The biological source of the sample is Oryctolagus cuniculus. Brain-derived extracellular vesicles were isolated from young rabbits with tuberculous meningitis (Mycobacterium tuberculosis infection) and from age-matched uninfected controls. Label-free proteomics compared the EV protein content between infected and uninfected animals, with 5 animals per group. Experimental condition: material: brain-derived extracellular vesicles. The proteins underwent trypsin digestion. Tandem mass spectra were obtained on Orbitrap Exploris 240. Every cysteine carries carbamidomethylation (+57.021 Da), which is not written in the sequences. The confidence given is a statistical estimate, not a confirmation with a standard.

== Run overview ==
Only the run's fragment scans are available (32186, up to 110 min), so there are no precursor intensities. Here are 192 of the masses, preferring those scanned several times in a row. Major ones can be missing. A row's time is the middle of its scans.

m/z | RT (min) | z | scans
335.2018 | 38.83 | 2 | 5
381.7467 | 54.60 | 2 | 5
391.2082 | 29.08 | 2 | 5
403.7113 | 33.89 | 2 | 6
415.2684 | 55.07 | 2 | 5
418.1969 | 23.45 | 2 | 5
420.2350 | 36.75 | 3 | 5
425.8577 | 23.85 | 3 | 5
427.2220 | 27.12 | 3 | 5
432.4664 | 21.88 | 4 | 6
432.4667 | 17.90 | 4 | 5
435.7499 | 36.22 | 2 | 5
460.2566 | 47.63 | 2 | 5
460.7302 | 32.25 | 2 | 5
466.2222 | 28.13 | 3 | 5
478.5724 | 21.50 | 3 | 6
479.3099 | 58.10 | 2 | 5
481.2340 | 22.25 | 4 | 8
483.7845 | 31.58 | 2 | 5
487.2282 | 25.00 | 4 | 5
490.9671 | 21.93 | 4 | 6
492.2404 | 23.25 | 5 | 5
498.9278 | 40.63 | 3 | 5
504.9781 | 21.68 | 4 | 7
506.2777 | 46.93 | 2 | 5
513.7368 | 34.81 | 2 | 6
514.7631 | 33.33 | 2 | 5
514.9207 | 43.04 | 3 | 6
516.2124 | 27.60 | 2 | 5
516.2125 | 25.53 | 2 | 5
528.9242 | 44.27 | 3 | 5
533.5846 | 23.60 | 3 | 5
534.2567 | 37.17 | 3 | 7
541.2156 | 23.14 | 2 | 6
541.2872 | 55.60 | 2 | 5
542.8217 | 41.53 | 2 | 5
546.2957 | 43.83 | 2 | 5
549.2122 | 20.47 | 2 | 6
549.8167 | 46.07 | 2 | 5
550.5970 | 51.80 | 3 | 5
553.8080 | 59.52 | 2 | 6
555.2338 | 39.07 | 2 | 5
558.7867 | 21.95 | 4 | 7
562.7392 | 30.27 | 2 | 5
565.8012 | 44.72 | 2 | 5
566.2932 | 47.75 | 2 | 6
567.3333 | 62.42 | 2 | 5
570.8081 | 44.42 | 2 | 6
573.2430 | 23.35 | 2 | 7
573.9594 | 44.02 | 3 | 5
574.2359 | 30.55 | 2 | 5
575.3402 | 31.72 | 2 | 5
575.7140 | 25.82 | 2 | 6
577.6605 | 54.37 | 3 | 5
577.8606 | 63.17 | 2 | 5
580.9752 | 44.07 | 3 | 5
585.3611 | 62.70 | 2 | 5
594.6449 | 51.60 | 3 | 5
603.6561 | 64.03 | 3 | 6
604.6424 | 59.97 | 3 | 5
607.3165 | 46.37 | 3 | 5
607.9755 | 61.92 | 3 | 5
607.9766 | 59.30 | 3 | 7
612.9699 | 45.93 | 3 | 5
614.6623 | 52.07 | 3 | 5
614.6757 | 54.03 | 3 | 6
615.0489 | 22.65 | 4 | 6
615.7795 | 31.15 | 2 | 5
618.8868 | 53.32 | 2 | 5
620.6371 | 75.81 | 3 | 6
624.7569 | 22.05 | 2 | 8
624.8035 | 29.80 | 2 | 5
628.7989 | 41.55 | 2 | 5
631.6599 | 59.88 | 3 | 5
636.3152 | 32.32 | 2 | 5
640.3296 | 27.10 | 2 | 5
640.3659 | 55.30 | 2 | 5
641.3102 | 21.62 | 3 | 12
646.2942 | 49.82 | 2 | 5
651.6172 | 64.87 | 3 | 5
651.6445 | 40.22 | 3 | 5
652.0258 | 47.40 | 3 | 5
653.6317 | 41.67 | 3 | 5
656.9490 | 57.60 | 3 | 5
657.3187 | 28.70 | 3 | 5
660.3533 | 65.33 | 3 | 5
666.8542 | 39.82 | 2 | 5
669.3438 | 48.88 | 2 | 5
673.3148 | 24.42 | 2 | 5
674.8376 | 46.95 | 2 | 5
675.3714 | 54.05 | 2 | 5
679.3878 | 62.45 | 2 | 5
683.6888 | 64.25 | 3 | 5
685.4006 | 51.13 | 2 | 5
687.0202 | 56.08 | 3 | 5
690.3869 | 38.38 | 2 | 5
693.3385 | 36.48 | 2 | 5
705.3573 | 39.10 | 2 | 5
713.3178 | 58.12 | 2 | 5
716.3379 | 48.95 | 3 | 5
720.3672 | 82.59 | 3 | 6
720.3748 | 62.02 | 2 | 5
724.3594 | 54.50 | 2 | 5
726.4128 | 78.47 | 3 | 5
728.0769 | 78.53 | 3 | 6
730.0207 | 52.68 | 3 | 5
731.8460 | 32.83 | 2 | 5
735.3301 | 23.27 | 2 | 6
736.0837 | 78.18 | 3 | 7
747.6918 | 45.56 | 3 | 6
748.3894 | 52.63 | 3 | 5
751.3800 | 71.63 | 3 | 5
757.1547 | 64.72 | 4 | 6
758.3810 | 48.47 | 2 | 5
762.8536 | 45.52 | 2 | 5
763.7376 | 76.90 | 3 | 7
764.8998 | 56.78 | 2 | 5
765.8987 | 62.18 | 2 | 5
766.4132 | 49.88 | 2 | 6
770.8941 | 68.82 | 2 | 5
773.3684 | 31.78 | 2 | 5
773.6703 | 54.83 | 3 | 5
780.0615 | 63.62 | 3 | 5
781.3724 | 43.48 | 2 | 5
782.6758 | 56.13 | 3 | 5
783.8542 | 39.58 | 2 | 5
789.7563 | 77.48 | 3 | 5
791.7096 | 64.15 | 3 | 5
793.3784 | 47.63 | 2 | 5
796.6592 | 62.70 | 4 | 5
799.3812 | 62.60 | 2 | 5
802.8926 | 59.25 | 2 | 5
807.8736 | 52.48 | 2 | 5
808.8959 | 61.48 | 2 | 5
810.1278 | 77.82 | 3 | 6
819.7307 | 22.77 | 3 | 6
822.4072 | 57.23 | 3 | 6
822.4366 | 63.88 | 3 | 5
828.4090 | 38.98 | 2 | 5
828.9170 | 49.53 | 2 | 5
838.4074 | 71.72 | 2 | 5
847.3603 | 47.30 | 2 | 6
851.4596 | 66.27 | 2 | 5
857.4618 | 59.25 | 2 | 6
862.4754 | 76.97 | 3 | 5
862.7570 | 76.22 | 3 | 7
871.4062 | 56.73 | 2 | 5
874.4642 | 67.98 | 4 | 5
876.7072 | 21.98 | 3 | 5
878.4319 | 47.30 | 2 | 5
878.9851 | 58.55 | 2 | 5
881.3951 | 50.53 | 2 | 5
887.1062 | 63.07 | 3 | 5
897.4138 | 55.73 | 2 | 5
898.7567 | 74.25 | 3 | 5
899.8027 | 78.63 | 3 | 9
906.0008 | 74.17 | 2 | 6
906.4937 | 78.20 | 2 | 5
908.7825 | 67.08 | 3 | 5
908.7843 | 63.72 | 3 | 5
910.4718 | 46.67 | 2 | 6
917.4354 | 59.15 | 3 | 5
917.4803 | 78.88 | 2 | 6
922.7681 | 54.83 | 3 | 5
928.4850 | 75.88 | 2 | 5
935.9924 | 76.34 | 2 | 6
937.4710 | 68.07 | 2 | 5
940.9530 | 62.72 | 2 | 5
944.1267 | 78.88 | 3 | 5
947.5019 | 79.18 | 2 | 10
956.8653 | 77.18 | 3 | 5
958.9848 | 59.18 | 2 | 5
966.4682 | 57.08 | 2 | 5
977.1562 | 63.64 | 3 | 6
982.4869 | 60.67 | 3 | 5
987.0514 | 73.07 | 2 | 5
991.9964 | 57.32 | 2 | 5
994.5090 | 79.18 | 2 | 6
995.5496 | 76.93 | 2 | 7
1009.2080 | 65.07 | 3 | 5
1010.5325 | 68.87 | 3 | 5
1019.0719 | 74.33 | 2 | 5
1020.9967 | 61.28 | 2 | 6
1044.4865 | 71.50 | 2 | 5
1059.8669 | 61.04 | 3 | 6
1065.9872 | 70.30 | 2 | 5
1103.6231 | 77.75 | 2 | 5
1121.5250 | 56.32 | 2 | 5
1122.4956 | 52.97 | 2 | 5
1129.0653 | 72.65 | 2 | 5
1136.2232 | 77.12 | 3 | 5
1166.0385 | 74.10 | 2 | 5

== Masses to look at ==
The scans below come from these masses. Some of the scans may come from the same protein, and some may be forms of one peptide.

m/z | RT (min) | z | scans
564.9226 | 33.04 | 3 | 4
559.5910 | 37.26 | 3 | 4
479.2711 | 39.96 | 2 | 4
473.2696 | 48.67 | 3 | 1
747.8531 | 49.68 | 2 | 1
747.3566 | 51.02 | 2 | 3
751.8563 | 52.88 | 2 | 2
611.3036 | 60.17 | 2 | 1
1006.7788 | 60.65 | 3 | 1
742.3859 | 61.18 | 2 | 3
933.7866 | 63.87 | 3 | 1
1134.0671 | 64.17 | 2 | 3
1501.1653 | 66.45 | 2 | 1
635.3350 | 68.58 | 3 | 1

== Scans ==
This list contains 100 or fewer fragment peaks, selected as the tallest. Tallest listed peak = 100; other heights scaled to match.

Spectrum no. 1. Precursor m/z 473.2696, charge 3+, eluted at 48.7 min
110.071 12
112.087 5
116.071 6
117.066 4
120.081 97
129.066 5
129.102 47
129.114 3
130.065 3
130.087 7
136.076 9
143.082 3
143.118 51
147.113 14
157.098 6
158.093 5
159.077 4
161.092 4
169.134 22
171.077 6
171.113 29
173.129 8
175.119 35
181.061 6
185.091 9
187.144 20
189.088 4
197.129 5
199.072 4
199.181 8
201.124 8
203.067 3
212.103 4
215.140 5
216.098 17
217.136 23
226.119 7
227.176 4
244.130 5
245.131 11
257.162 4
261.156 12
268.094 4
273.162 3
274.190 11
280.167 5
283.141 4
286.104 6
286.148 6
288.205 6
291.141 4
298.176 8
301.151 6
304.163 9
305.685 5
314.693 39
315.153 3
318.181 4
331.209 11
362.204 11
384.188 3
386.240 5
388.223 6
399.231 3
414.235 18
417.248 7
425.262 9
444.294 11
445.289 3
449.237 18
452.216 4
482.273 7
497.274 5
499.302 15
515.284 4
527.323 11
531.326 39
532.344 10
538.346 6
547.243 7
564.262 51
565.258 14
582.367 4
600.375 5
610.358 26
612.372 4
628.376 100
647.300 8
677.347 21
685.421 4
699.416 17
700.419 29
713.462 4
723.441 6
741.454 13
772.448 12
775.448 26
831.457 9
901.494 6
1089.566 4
Sequence: KGDILTLLN(+0.98)STNK, very strong
From: Spectrin alpha chain, non-erythrocytic 1 (SPTAN1, G1T346)
Interpreted peaks: 129.102 -> y1-H2O | 130.087 -> y1-NH3 | 147.113 -> y1 | 244.130 -> y2-NH3 | 261.156 -> y2 | 283.141 -> b3-H2O | 301.151 -> b3 | 305.685 -> b6-H2O++ | 314.693 -> b6++ | 362.204 -> y3 | 386.240 -> a4 | 414.235 -> b4 | 449.237 -> y4 | 527.323 -> b5 | 547.243 -> y5-NH3 | 564.262 -> y5 | 600.375 -> a6 | 610.358 -> b6-H2O | 628.376 -> b6 | 677.347 -> y6 | 713.462 -> a7 | 723.441 -> b7-H2O | 741.454 -> b7

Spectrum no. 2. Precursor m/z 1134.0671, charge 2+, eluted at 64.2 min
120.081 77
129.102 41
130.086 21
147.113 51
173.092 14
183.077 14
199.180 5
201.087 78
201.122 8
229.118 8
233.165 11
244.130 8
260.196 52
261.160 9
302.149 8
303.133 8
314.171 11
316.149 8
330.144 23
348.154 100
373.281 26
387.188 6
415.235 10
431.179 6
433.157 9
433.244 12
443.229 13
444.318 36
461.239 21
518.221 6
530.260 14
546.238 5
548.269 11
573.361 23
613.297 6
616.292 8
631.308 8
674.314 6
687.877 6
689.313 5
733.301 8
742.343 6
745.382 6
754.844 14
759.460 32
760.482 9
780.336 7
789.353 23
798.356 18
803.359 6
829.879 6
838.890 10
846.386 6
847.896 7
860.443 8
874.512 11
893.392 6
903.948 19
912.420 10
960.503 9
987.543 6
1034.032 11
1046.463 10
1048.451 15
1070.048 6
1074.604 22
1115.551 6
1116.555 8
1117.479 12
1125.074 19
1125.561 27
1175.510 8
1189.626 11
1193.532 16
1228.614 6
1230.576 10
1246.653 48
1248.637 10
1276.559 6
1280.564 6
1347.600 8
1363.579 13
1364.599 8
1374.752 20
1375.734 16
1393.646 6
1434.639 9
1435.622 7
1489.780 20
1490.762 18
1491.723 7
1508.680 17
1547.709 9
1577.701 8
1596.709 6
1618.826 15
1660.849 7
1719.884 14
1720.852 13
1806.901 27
Sequence: EAFLSTEDKGDSLDSVEALIK, very strong
From: Spectrin alpha chain, non-erythrocytic 1 (SPTAN1, G1T346)
Interpreted peaks: 120.081 -> Imm-F | 129.102 -> y1-H2O | 130.086 -> y1-NH3 | 147.113 -> y1 | 173.092 -> a2 | 183.077 -> b2-H2O | 201.087 -> b2 | 201.122 -> internal LS | 229.118 -> internal LD | 233.165 -> internal FL-CO | 244.130 -> internal DK | 260.196 -> y2 | 261.160 -> internal FL | 314.171 -> internal EAL | 316.149 -> internal DSL | 330.144 -> b3-H2O | 348.154 -> b3 | 373.281 -> y3 | 387.188 -> internal SVEA | 431.179 -> internal DSLD | 433.157 -> internal STED | 433.244 -> a4 | 443.229 -> b4-H2O | 444.318 -> y4 | 461.239 -> b4 | 530.260 -> b5-H2O | 548.269 -> b5 | 573.361 -> y5 | 631.308 -> b6-H2O | 687.877 -> y13++ | 745.382 -> y14++ | 754.844 -> b14++ | 759.460 -> y7 | 789.353 -> b15-H2O++ | 798.356 -> b15++ | 838.890 -> b16-H2O++ | 847.896 -> b16++ | 860.443 -> y16++ | 893.392 -> b8 | 903.948 -> y17++ | 912.420 -> b17++ | 960.503 -> y18++ | 1034.032 -> y19++ | 1074.604 -> y10 | 1125.074 -> p-H2O++ | 1125.561 -> p-NH3++ | 1175.510 -> b11-H2O | 1189.626 -> y11 | 1193.532 -> b11 | 1246.653 -> y12 | 1280.564 -> b12 | 1374.752 -> y13 | 1393.646 -> b13 | 1489.780 -> y14 | 1508.680 -> b14 | 1577.701 -> b15-H2O | 1618.826 -> y15 | 1719.884 -> y16 | 1806.901 -> y17

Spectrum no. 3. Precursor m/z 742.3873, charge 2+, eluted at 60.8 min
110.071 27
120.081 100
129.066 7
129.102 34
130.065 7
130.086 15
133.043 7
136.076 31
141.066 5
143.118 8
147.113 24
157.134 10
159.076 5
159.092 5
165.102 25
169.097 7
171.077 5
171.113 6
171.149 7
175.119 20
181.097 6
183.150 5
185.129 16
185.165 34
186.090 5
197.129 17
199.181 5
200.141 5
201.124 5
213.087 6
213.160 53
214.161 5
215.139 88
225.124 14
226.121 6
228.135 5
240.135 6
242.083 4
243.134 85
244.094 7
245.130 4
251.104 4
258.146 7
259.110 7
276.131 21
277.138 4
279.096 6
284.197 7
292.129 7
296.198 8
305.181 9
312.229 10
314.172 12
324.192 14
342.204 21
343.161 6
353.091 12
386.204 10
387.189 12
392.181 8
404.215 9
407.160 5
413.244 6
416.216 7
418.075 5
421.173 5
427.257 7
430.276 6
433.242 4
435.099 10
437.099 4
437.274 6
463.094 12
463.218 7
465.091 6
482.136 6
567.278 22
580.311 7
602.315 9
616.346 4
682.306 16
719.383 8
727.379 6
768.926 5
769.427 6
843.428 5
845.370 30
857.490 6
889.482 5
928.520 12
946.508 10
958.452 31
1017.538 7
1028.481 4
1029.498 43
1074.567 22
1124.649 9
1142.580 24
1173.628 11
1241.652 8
Sequence: ELVLALYDYQEK, very strong
From: Spectrin alpha chain, non-erythrocytic 1 (SPTAN1, G1T346)
Interpreted peaks: 129.102 -> y1-H2O | 130.086 -> y1-NH3 | 136.076 -> Imm-Y | 147.113 -> y1 | 215.139 -> a2 | 225.124 -> b2-H2O | 243.134 -> b2 | 258.146 -> y2-H2O | 284.197 -> internal VLA | 324.192 -> b3-H2O | 342.204 -> b3 | 386.204 -> y3-H2O | 387.189 -> y3-NH3 | 392.181 -> internal LYD | 404.215 -> y3 | 407.160 -> internal DYQ | 421.173 -> internal YQE | 437.274 -> b4-H2O | 463.218 -> internal ALYD | 567.278 -> y4 | 682.306 -> y5 | 845.370 -> y6 | 958.452 -> y7 | 1029.498 -> y8 | 1142.580 -> y9 | 1241.652 -> y10
Apparently also in the isolation window: VLVVGAGGIGCELLK [z=2] - 213.160 -> b2 | 312.229 -> b3 | 719.383 -> y6 | 889.482 -> y8 | 946.508 -> y9 | 1017.538 -> y10 | 1074.567 -> y11 | 1173.628 -> y12

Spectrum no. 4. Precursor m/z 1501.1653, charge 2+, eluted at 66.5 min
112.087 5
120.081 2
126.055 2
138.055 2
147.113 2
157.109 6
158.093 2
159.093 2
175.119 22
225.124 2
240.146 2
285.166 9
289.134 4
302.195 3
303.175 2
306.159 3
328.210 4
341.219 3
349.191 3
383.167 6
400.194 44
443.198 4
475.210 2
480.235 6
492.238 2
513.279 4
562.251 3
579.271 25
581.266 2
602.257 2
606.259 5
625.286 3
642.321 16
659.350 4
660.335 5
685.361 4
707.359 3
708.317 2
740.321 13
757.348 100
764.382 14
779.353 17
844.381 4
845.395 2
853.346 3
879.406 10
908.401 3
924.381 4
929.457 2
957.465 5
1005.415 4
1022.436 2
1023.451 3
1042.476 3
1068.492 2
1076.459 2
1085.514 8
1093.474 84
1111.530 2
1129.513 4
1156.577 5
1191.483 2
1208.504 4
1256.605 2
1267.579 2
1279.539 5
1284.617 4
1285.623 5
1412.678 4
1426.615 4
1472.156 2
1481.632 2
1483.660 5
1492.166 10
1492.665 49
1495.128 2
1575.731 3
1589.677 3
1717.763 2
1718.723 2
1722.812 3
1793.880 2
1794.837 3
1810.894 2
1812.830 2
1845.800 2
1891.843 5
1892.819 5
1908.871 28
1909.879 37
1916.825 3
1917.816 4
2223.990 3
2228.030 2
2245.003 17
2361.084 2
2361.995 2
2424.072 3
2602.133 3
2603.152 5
Sequence: RQDLEDSLQAQQYFADANEAESWMR, very strong
From: Spectrin alpha chain, non-erythrocytic 1 (SPTAN1, G1T346)
Interpreted peaks: 112.087 -> Imm-R-NH3 | 120.081 -> Imm-F | 157.109 -> y1-H2O | 158.093 -> y1-NH3 | 159.093 -> Imm-W | 175.119 -> y1 | 285.166 -> b2 | 289.134 -> y2-NH3 | 306.159 -> y2 | 383.167 -> b3-NH3 | 400.194 -> b3 | 475.210 -> y3-NH3 | 492.238 -> y3 | 513.279 -> b4 | 562.251 -> y4-NH3 | 579.271 -> y4 | 642.321 -> b5 | 708.317 -> y5 | 740.321 -> b6-NH3 | 757.348 -> b6 | 779.353 -> y6 | 844.381 -> b7 | 908.401 -> y7 | 957.465 -> b8 | 1005.415 -> y8-NH3 | 1022.436 -> y8 | 1068.492 -> b9-NH3 | 1076.459 -> y9-NH3 | 1085.514 -> b9 | 1093.474 -> y9 | 1191.483 -> y10-NH3 | 1208.504 -> y10 | 1267.579 -> b11-NH3 | 1279.539 -> y11 | 1284.617 -> b11 | 1285.623 -> b11 M+1 | 1412.678 -> b12 | 1426.615 -> y12 | 1492.166 -> p-H2O++ | 1492.665 -> p-NH3++ | 1575.731 -> b13 | 1589.677 -> y13 | 1722.812 -> b14 | 1845.800 -> y15 | 1891.843 -> b16-NH3 | 1908.871 -> b16 | 1909.879 -> b16 M+1 | 1916.825 -> y16 | 1917.816 -> y16 M+1 | 2245.003 -> y19 | 2602.133 -> y22 | 2603.152 -> y22 M+1

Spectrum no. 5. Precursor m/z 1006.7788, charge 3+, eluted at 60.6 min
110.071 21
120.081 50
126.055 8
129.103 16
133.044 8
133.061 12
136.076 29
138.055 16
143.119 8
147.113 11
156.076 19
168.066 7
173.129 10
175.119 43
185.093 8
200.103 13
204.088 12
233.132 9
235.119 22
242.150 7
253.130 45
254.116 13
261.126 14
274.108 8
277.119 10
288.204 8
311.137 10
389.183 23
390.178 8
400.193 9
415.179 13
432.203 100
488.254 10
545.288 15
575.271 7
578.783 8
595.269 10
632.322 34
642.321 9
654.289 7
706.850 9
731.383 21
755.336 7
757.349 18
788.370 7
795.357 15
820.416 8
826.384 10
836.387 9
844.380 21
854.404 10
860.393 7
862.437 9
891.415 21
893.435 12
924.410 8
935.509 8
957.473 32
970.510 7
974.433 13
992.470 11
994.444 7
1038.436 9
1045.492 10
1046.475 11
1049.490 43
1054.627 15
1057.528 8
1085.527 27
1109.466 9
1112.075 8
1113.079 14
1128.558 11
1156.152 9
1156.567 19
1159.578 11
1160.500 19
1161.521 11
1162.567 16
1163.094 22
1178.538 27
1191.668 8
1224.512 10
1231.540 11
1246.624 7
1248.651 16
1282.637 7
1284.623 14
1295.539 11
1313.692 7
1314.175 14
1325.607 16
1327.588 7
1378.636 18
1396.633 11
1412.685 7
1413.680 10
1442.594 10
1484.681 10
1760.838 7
Sequence: RQDLEDSLQAQQYFADANEAESWM(+15.99)R with an M+1 precursor, strong
From: Spectrin alpha chain, non-erythrocytic 1 (SPTAN1, G1T346)
Interpreted peaks: 120.081 -> Imm-F | 136.076 -> Imm-Y | 175.119 -> y1 | 400.193 -> b3 | 578.783 -> b10++ | 595.269 -> y4 | 642.321 -> b5 | 706.850 -> b12++ | 757.349 -> b6 | 788.370 -> b13++ | 795.357 -> y6 | 826.384 -> b7-H2O | 844.380 -> b7 | 860.393 -> y7-CH4SO | 957.473 -> b8 | 974.433 -> y8-CH4SO | 1038.436 -> y8 | 1057.528 -> a9 | 1085.527 -> b9 | 1109.466 -> y9 | 1156.567 -> b10 | 1160.500 -> y10-CH4SO | 1224.512 -> y10 | 1231.540 -> y11-CH4SO | 1284.623 -> b11 | 1295.539 -> y11 | 1412.685 -> b12 | 1413.680 -> b12 M+1 | 1442.594 -> y12

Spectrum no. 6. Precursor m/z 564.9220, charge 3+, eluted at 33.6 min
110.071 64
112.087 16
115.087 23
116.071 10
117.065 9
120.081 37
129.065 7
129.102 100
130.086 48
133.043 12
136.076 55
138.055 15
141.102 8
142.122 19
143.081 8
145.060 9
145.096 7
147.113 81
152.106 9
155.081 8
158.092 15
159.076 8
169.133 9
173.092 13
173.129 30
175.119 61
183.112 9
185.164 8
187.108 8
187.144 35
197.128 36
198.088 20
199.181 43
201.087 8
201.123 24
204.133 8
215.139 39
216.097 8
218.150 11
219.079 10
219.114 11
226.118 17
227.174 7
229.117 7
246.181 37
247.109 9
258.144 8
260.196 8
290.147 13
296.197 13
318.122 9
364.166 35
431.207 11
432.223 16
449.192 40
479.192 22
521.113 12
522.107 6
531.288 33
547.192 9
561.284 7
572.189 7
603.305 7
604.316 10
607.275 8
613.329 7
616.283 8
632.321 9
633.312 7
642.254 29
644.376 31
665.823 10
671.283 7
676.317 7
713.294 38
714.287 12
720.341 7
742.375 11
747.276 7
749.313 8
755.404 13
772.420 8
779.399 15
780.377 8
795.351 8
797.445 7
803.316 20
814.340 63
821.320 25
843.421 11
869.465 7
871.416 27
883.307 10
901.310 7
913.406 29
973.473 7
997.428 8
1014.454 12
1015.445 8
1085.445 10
Sequence: GSAM(+15.99)VEEGHFAAEDVK, very strong
From: Spectrin alpha chain, non-erythrocytic 1 (SPTAN1, G1T346)
Interpreted peaks: 110.071 -> Imm-H | 117.065 -> a2 | 120.081 -> Imm-F | 129.102 -> y1-H2O | 130.086 -> y1-NH3 | 145.060 -> b2 | 147.113 -> y1 | 198.088 -> b3-H2O | 216.097 -> b3 | 246.181 -> y2 | 561.284 -> y5 | 607.275 -> y11-H2O++ | 616.283 -> y11++ | 632.321 -> y6 | 665.823 -> y12++ | 779.399 -> y7 | 973.473 -> y9
Apparently also in the isolation window: EYRPCDPQLVQER [z=3] - 175.119 -> y1 | 432.223 -> y3 | 531.288 -> y4 | 644.376 -> y5 | 821.320 -> b6

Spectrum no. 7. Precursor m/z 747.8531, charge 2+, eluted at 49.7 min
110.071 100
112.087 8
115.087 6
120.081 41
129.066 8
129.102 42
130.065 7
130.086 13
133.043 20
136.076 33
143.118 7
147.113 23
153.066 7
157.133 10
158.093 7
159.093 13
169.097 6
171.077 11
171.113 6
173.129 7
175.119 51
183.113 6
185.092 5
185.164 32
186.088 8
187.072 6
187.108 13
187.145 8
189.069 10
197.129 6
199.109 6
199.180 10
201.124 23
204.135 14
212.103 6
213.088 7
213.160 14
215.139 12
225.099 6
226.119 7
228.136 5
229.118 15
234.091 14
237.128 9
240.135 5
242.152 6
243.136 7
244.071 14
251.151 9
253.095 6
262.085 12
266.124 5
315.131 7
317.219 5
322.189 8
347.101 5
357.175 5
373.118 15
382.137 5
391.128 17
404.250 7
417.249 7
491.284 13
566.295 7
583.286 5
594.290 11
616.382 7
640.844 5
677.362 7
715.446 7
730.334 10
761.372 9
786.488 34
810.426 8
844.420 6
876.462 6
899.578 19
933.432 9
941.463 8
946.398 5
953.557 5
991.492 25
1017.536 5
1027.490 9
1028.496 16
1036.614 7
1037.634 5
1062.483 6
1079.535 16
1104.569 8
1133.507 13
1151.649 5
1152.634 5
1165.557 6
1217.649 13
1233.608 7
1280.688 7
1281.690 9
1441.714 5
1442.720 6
Sequence: CTELN(+0.98)QAWSSLGK, very strong
From: Spectrin alpha chain, non-erythrocytic 1 (SPTAN1, G1T346)
Interpreted peaks: 129.102 -> y1-H2O | 130.086 -> y1-NH3 | 133.043 -> a1 | 147.113 -> y1 | 159.093 -> Imm-W | 187.108 -> y2-NH3 | 204.135 -> y2 | 234.091 -> a2 | 262.085 -> b2 | 315.131 -> internal N(+0.98)QA | 317.219 -> y3 | 357.175 -> internal LN(+0.98)Q | 373.118 -> b3-H2O | 391.128 -> b3 | 404.250 -> y4 | 491.284 -> y5 | 677.362 -> y6 | 876.462 -> y8 | 991.492 -> y9 | 1104.569 -> y10 | 1233.608 -> y11

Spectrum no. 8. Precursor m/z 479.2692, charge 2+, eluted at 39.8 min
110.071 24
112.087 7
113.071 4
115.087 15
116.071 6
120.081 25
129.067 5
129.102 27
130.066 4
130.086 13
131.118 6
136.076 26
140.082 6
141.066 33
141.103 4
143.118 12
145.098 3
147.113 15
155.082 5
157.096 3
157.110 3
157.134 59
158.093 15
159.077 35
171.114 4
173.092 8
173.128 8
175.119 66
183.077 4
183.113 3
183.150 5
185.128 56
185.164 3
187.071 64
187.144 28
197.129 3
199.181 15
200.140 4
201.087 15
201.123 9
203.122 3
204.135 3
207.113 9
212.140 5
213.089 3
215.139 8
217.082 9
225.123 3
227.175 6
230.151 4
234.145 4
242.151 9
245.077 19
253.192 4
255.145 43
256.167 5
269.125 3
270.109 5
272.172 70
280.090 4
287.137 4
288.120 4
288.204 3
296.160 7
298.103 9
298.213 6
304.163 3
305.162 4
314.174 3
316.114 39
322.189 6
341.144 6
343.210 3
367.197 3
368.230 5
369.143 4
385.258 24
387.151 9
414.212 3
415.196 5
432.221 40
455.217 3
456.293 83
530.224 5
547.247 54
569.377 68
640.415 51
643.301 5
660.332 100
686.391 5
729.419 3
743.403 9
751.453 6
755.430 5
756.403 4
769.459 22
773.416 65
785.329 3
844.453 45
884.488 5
Sequence: LAILDQER, very strong
From: Spectrin alpha chain, non-erythrocytic 1 (SPTAN1, G1T346)
Interpreted peaks: 112.087 -> Imm-R-NH3 | 157.110 -> y1-H2O | 157.134 -> a2 | 158.093 -> y1-NH3 | 175.119 -> y1 | 185.128 -> b2 | 287.137 -> y2-NH3 | 298.213 -> b3 | 304.163 -> y2 | 414.212 -> y3-H2O | 415.196 -> y3-NH3 | 432.221 -> y3 | 530.224 -> y4-NH3 | 547.247 -> y4 | 643.301 -> y5-NH3 | 660.332 -> y5 | 773.416 -> y6 | 844.453 -> y7
Apparently also in the isolation window: ADEALALPR [z=2] - 187.071 -> b2 | 272.172 -> y2 | 316.114 -> b3 | 385.258 -> y3 | 387.151 -> b4 | 456.293 -> y4 | 569.377 -> y5 | 640.415 -> y6 | 769.459 -> y7 | 884.488 -> y8

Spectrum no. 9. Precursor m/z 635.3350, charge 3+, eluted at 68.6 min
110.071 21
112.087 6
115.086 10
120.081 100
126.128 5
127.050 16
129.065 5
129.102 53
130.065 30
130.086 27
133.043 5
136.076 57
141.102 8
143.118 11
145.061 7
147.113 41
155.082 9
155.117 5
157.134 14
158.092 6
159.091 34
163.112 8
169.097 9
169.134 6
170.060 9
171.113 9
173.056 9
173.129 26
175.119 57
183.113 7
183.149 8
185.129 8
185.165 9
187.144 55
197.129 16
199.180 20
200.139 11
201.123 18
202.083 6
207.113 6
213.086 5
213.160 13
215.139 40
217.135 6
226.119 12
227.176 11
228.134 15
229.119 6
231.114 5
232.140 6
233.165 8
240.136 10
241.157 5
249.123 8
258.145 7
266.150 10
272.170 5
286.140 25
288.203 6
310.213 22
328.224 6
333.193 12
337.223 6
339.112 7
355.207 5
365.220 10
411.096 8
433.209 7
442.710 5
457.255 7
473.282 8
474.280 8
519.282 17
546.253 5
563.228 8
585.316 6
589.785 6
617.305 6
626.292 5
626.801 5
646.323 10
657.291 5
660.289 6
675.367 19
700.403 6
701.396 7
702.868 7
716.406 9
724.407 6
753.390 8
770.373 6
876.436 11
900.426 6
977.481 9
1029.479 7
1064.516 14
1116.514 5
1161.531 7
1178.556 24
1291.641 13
Sequence: GDILTLLNSTNKDWWK, very strong
From: Spectrin alpha chain, non-erythrocytic 1 (SPTAN1, G1T346)
Interpreted peaks: 129.102 -> y1-H2O | 130.086 -> y1-NH3 | 145.061 -> a2 | 147.113 -> y1 | 159.091 -> Imm-W | 173.056 -> b2 | 258.145 -> a3 | 286.140 -> b3 | 310.213 -> internal ILT-H2O | 328.224 -> internal ILT | 333.193 -> y2 | 589.785 -> y9++ | 646.323 -> y10++ | 702.868 -> y11++ | 753.390 -> y12++ | 876.436 -> y6 | 977.481 -> y7 | 1064.516 -> y8 | 1161.531 -> y9-NH3 | 1178.556 -> y9 | 1291.641 -> y10

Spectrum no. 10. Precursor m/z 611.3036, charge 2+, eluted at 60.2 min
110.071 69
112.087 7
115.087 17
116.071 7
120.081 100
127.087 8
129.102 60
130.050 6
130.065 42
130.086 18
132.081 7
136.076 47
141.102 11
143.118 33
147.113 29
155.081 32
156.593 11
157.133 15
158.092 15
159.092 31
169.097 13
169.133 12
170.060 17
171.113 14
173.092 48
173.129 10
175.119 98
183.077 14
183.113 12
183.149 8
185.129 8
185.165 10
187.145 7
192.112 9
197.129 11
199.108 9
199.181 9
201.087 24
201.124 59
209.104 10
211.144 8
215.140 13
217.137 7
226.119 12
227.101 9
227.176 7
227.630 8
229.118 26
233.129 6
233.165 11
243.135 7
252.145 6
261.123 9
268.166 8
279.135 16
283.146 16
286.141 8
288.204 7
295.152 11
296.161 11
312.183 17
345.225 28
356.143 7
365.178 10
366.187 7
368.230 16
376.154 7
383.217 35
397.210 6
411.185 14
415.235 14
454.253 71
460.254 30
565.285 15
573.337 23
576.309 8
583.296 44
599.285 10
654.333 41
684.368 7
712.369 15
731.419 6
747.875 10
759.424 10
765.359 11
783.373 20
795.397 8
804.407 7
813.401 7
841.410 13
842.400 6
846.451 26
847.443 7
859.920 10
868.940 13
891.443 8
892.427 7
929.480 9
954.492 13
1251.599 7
Sequence: DLM(+15.99)SWIN(+0.98)GIR, very strong
From: Spectrin alpha chain, non-erythrocytic 1 (SPTAN1, G1T346)
Interpreted peaks: 112.087 -> Imm-R-NH3 | 158.092 -> y1-NH3 | 159.092 -> Imm-W | 175.119 -> y1 | 201.124 -> a2 | 229.118 -> b2 | 286.141 -> internal IN(+0.98)G | 288.204 -> y2 | 345.225 -> y3 | 376.154 -> b3 | 460.254 -> y4 | 573.337 -> y5 | 759.424 -> y6 | 846.451 -> y7 | 929.480 -> y8-CH4SO

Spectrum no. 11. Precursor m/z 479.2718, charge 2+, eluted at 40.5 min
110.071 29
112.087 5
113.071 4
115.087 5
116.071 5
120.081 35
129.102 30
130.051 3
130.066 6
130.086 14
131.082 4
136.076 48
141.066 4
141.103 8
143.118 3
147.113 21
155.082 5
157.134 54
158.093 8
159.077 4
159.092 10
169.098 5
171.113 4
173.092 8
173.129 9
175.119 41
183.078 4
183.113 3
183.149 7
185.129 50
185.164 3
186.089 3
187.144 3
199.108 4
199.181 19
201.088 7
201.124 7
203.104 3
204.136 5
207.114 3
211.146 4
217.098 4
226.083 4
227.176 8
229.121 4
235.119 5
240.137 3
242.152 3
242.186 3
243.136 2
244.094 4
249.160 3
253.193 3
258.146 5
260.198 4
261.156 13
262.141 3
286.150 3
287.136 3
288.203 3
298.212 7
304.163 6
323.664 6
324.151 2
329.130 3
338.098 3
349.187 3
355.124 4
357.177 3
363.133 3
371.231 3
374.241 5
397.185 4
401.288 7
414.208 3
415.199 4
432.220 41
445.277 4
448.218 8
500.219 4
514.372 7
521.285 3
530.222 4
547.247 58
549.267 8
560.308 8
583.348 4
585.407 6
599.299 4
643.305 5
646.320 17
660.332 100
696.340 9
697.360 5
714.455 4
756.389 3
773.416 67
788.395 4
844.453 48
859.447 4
Same precursor as scan 8. Shared peaks include scan 8's b3, y1, y2, y3, y4, y5, y6 and y7.
Sequence: LAILDQER, very strong
From: Spectrin alpha chain, non-erythrocytic 1 (SPTAN1, G1T346)
Interpreted peaks: 112.087 -> Imm-R-NH3 | 157.134 -> a2 | 158.093 -> y1-NH3 | 175.119 -> y1 | 185.129 -> b2 | 199.181 -> internal IL-CO | 201.124 -> internal LD-CO | 227.176 -> internal IL | 229.121 -> internal LD | 244.094 -> internal DQ | 286.150 -> y2-H2O | 287.136 -> y2-NH3 | 298.212 -> b3 | 304.163 -> y2 | 357.177 -> internal LDQ | 414.208 -> y3-H2O | 432.220 -> y3 | 530.222 -> y4-NH3 | 547.247 -> y4 | 643.305 -> y5-NH3 | 660.332 -> y5 | 756.389 -> y6-NH3 | 773.416 -> y6 | 844.453 -> y7

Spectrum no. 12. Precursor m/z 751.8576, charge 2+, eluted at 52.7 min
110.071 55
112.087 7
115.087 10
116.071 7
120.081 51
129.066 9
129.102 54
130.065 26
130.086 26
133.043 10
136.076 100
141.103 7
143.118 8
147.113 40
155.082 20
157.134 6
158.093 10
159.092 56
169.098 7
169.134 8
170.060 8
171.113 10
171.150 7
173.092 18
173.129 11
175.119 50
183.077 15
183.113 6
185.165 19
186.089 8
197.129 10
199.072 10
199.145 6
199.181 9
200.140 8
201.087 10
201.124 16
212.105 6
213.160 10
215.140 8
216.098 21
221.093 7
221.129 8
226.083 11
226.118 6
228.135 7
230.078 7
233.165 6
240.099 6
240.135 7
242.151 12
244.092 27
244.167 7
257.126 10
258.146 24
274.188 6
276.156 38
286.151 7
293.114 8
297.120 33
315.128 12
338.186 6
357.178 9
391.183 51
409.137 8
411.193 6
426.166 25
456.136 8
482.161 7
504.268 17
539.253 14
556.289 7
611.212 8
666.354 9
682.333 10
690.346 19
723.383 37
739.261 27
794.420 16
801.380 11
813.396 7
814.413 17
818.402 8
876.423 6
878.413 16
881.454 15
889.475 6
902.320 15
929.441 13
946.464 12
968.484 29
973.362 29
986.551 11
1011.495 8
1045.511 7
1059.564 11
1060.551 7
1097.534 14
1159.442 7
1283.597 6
Sequence: EANELQQWIN(+0.98)EK, very strong
From: Spectrin alpha chain, non-erythrocytic 1 (SPTAN1, G1T346)
Interpreted peaks: 129.102 -> y1-H2O | 130.086 -> y1-NH3 | 147.113 -> y1 | 159.092 -> Imm-W | 173.092 -> a2 | 183.077 -> b2-H2O | 201.087 -> b2 | 258.146 -> y2-H2O | 276.156 -> y2 | 297.120 -> b3-H2O | 315.128 -> b3 | 357.178 -> internal NEL | 391.183 -> y3 | 426.166 -> b4-H2O | 504.268 -> y4 | 556.289 -> internal LQQW | 690.346 -> y5 | 801.380 -> y6-NH3 | 818.402 -> y6 | 929.441 -> y7-NH3 | 946.464 -> y7

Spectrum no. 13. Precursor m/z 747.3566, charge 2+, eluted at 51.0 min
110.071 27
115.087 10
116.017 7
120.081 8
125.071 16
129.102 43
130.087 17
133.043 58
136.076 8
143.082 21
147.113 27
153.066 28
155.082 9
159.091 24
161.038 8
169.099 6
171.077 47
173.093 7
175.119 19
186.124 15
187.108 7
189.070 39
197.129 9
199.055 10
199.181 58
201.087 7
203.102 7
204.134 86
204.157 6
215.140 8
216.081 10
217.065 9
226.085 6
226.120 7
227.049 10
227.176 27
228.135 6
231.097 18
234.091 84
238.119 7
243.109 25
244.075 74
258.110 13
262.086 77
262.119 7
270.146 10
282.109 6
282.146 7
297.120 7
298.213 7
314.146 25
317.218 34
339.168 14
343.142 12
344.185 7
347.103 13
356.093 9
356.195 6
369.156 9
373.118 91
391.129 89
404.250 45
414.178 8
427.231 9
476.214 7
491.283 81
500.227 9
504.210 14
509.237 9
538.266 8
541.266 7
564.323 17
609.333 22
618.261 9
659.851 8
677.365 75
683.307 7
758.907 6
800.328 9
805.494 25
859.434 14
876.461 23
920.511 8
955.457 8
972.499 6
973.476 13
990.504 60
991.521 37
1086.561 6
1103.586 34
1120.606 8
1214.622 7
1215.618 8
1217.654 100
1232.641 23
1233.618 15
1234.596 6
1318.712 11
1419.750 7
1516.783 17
Relative to scan 7, this peptide measures about 0.99 Da lighter. Recurring here: that scan's b3, y1, y2, y3, y4, y5, y6 and y8. Shifted by that mass: scan 7's y9 to 990.504, y10 to 1103.586, y11 to 1232.641.
Sequence: CTELNQAWSSLGK, very strong
From: Spectrin alpha chain, non-erythrocytic 1 (SPTAN1, G1T346)
Interpreted peaks: 129.102 -> y1-H2O | 130.087 -> y1-NH3 | 133.043 -> a1 | 147.113 -> y1 | 159.091 -> Imm-W | 186.124 -> y2-H2O | 187.108 -> y2-NH3 | 203.102 -> internal TE-CO | 204.134 -> y2 | 228.135 -> internal LN | 231.097 -> internal TE | 234.091 -> a2 | 243.109 -> internal NQ | 244.075 -> b2-H2O | 262.086 -> b2 | 314.146 -> internal NQA | 317.218 -> y3 | 356.195 -> internal LNQ | 373.118 -> b3-H2O | 391.129 -> b3 | 404.250 -> y4 | 427.231 -> internal LNQA | 476.214 -> a4 | 491.283 -> y5 | 500.227 -> internal NQAW | 504.210 -> b4 | 618.261 -> b5 | 677.365 -> y6 | 800.328 -> b7-NH3 | 859.434 -> y8-NH3 | 876.461 -> y8 | 972.499 -> y9-H2O | 973.476 -> y9-NH3 | 990.504 -> y9 | 1086.561 -> y10-NH3 | 1103.586 -> y10 | 1214.622 -> y11-H2O | 1215.618 -> y11-NH3 | 1232.641 -> y11
Apparently also in the isolation window: IIAEGANGPTTPEADKIFLER [z=3] - 175.119 -> y1 | 227.176 -> b2 | 298.213 -> b3 | 805.494 -> y6 | 1120.606 -> y9 | 1217.654 -> y10 | 1419.750 -> y12

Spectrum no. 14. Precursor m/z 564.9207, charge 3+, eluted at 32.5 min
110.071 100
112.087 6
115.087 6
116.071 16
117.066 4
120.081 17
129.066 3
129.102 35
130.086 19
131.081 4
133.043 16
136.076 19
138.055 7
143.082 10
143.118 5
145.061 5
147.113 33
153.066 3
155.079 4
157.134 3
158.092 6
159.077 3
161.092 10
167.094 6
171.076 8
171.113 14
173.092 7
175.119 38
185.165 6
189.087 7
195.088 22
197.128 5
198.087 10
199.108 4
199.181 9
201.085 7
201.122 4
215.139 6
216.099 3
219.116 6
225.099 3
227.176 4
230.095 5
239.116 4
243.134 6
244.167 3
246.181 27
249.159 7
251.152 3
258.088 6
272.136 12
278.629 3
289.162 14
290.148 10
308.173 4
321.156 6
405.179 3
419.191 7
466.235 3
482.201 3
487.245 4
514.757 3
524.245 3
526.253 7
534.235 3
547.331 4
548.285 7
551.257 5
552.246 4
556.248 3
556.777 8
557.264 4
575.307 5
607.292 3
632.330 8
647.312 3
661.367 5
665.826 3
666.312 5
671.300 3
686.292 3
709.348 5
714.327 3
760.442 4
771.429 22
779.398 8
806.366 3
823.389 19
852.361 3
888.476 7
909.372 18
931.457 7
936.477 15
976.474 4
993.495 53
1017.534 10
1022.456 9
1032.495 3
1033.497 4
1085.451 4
Same precursor as scan 6. The peaks in common include scan 6's b2, b3, y1, y2, y6, y7 and y12++.
Sequence: GSAM(+15.99)VEEGHFAAEDVK, very strong
From: Spectrin alpha chain, non-erythrocytic 1 (SPTAN1, G1T346)
Interpreted peaks: 110.071 -> Imm-H | 117.066 -> a2 | 120.081 -> Imm-F | 129.102 -> y1-H2O | 130.086 -> y1-NH3 | 145.061 -> b2 | 147.113 -> y1 | 198.087 -> b3-H2O | 216.099 -> b3 | 246.181 -> y2 | 405.179 -> internal SAM(+15.99)V | 487.245 -> y9++ | 607.292 -> y11-H2O++ | 632.330 -> y6 | 665.826 -> y12++ | 779.398 -> y7
Apparently also in the isolation window: HGINCFINR [z=2] - 175.119 -> y1 | 195.088 -> b2 | 289.162 -> y2 | 308.173 -> b3 | 709.348 -> y5 | 823.389 -> y6 | 936.477 -> y7 | 993.495 -> y8

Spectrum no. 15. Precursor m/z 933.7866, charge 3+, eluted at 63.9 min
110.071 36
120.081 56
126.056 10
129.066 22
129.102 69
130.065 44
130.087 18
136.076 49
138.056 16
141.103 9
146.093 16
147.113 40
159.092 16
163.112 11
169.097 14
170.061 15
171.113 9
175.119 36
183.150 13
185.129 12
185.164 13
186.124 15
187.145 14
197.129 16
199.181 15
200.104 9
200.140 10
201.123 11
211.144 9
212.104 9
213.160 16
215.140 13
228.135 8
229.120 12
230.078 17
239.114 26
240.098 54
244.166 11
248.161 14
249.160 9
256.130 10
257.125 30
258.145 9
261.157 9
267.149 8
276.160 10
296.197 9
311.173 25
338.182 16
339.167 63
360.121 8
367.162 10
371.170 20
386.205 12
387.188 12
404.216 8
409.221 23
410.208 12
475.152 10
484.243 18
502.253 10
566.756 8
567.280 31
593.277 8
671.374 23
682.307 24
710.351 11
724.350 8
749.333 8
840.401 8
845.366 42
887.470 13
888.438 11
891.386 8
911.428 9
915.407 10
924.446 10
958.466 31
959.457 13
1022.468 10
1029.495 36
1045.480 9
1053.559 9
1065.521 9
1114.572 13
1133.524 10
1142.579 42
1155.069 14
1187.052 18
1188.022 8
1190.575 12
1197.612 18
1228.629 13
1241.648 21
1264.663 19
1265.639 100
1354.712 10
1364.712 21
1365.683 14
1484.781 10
Against scan 3, the neutral mass is about 1315.58 Da heavier. Recurring here: that scan's y1, y3, y4, y5, y6, y8, y9 and y10.
Sequence: QQVAPM(+15.99)DDETGKELVLALYDYQEK, very strong
From: Spectrin alpha chain, non-erythrocytic 1 (SPTAN1, G1T346)
Interpreted peaks: 129.102 -> y1-H2O | 130.087 -> y1-NH3 | 136.076 -> Imm-Y | 147.113 -> y1 | 239.114 -> b2-H2O | 240.098 -> b2-NH3 | 257.125 -> b2 | 258.145 -> y2-H2O | 276.160 -> y2 | 338.182 -> b3-H2O | 339.167 -> b3-NH3 | 386.205 -> y3-H2O | 387.188 -> y3-NH3 | 404.216 -> y3 | 409.221 -> b4-H2O | 410.208 -> b4-NH3 | 475.152 -> internal PM(+15.99)DD | 567.280 -> y4 | 682.307 -> y5 | 845.366 -> y6 | 1029.495 -> y8 | 1142.579 -> y9 | 1241.648 -> y10

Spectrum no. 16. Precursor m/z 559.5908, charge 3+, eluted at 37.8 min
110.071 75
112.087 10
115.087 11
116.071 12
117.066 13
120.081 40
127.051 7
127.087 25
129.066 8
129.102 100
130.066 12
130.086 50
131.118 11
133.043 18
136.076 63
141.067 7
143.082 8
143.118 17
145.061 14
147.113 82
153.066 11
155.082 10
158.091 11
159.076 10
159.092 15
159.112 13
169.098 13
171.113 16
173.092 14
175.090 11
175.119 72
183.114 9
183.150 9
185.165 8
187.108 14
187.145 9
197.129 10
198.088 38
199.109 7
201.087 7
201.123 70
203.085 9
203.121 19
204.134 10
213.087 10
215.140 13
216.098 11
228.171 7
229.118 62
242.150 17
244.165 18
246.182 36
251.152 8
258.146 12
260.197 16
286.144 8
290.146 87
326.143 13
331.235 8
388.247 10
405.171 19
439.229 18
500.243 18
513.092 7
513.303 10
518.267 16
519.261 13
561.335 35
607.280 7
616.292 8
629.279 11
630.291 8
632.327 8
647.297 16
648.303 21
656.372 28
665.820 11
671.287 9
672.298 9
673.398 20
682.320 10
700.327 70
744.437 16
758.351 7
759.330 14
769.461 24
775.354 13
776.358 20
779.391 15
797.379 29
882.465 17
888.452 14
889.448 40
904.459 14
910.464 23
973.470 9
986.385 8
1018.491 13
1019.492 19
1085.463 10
Against scan 14, this peptide measures about 15.99 Da lighter. Shared peaks include that scan's b2, b3, y1, y2, y6, y7 and y12++.
Sequence: GSAMVEEGHFAAEDVK, very strong
From: Spectrin alpha chain, non-erythrocytic 1 (SPTAN1, G1T346)
Interpreted peaks: 110.071 -> Imm-H | 117.066 -> a2 | 120.081 -> Imm-F | 127.051 -> b2-H2O | 129.102 -> y1-H2O | 130.086 -> y1-NH3 | 145.061 -> b2 | 147.113 -> y1 | 198.088 -> b3-H2O | 216.098 -> b3 | 228.171 -> y2-H2O | 246.182 -> y2 | 607.280 -> y11-H2O++ | 616.292 -> y11++ | 632.327 -> y6 | 665.820 -> y12++ | 758.351 -> y14-NH3++ | 779.391 -> y7 | 973.470 -> y9
Apparently also in the isolation window: AELRDDPIISTHLAK [z=3] - 201.087 -> b2 | 331.235 -> y3 | 656.372 -> y6 | 700.327 -> b6 | 769.461 -> y7 | 797.379 -> b7 | 910.464 -> b8

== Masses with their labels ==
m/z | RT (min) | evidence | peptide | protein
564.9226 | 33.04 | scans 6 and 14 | GSAM(+15.99)VEEGHFAAEDVK | SPTAN1
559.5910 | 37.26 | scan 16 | GSAMVEEGHFAAEDVK | SPTAN1
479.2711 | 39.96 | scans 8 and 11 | LAILDQER | SPTAN1
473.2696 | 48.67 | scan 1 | KGDILTLLN(+0.98)STNK | SPTAN1
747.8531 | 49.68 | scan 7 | CTELN(+0.98)QAWSSLGK | SPTAN1
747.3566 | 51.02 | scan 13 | CTELNQAWSSLGK | SPTAN1
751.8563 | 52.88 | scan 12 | EANELQQWIN(+0.98)EK | SPTAN1
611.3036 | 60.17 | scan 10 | DLM(+15.99)SWIN(+0.98)GIR | SPTAN1
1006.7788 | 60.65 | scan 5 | RQDLEDSLQAQQYFADANEAESWM(+15.99)R with an M+1 precursor | SPTAN1
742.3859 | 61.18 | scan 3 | ELVLALYDYQEK | SPTAN1
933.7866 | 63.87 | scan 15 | QQVAPM(+15.99)DDETGKELVLALYDYQEK | SPTAN1
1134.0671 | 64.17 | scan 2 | EAFLSTEDKGDSLDSVEALIK | SPTAN1
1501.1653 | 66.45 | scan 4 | RQDLEDSLQAQQYFADANEAESWMR | SPTAN1
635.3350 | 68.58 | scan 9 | GDILTLLNSTNKDWWK | SPTAN1

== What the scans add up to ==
- Scans 1, 2, 3, 4, 5, 6, 7, 8, 9, 10, 11, 12, 13, 14, 15 and 16: 11 peptides of Spectrin alpha chain, non-erythrocytic 1 (SPTAN1, G1T346). These scans cover residues 890-905, 926-950, 1001-1024, 1033-1049, 1142-1153, 1357-1369, 1393-1402, 1463-1470 and 1508-1528 of its 2541 residues.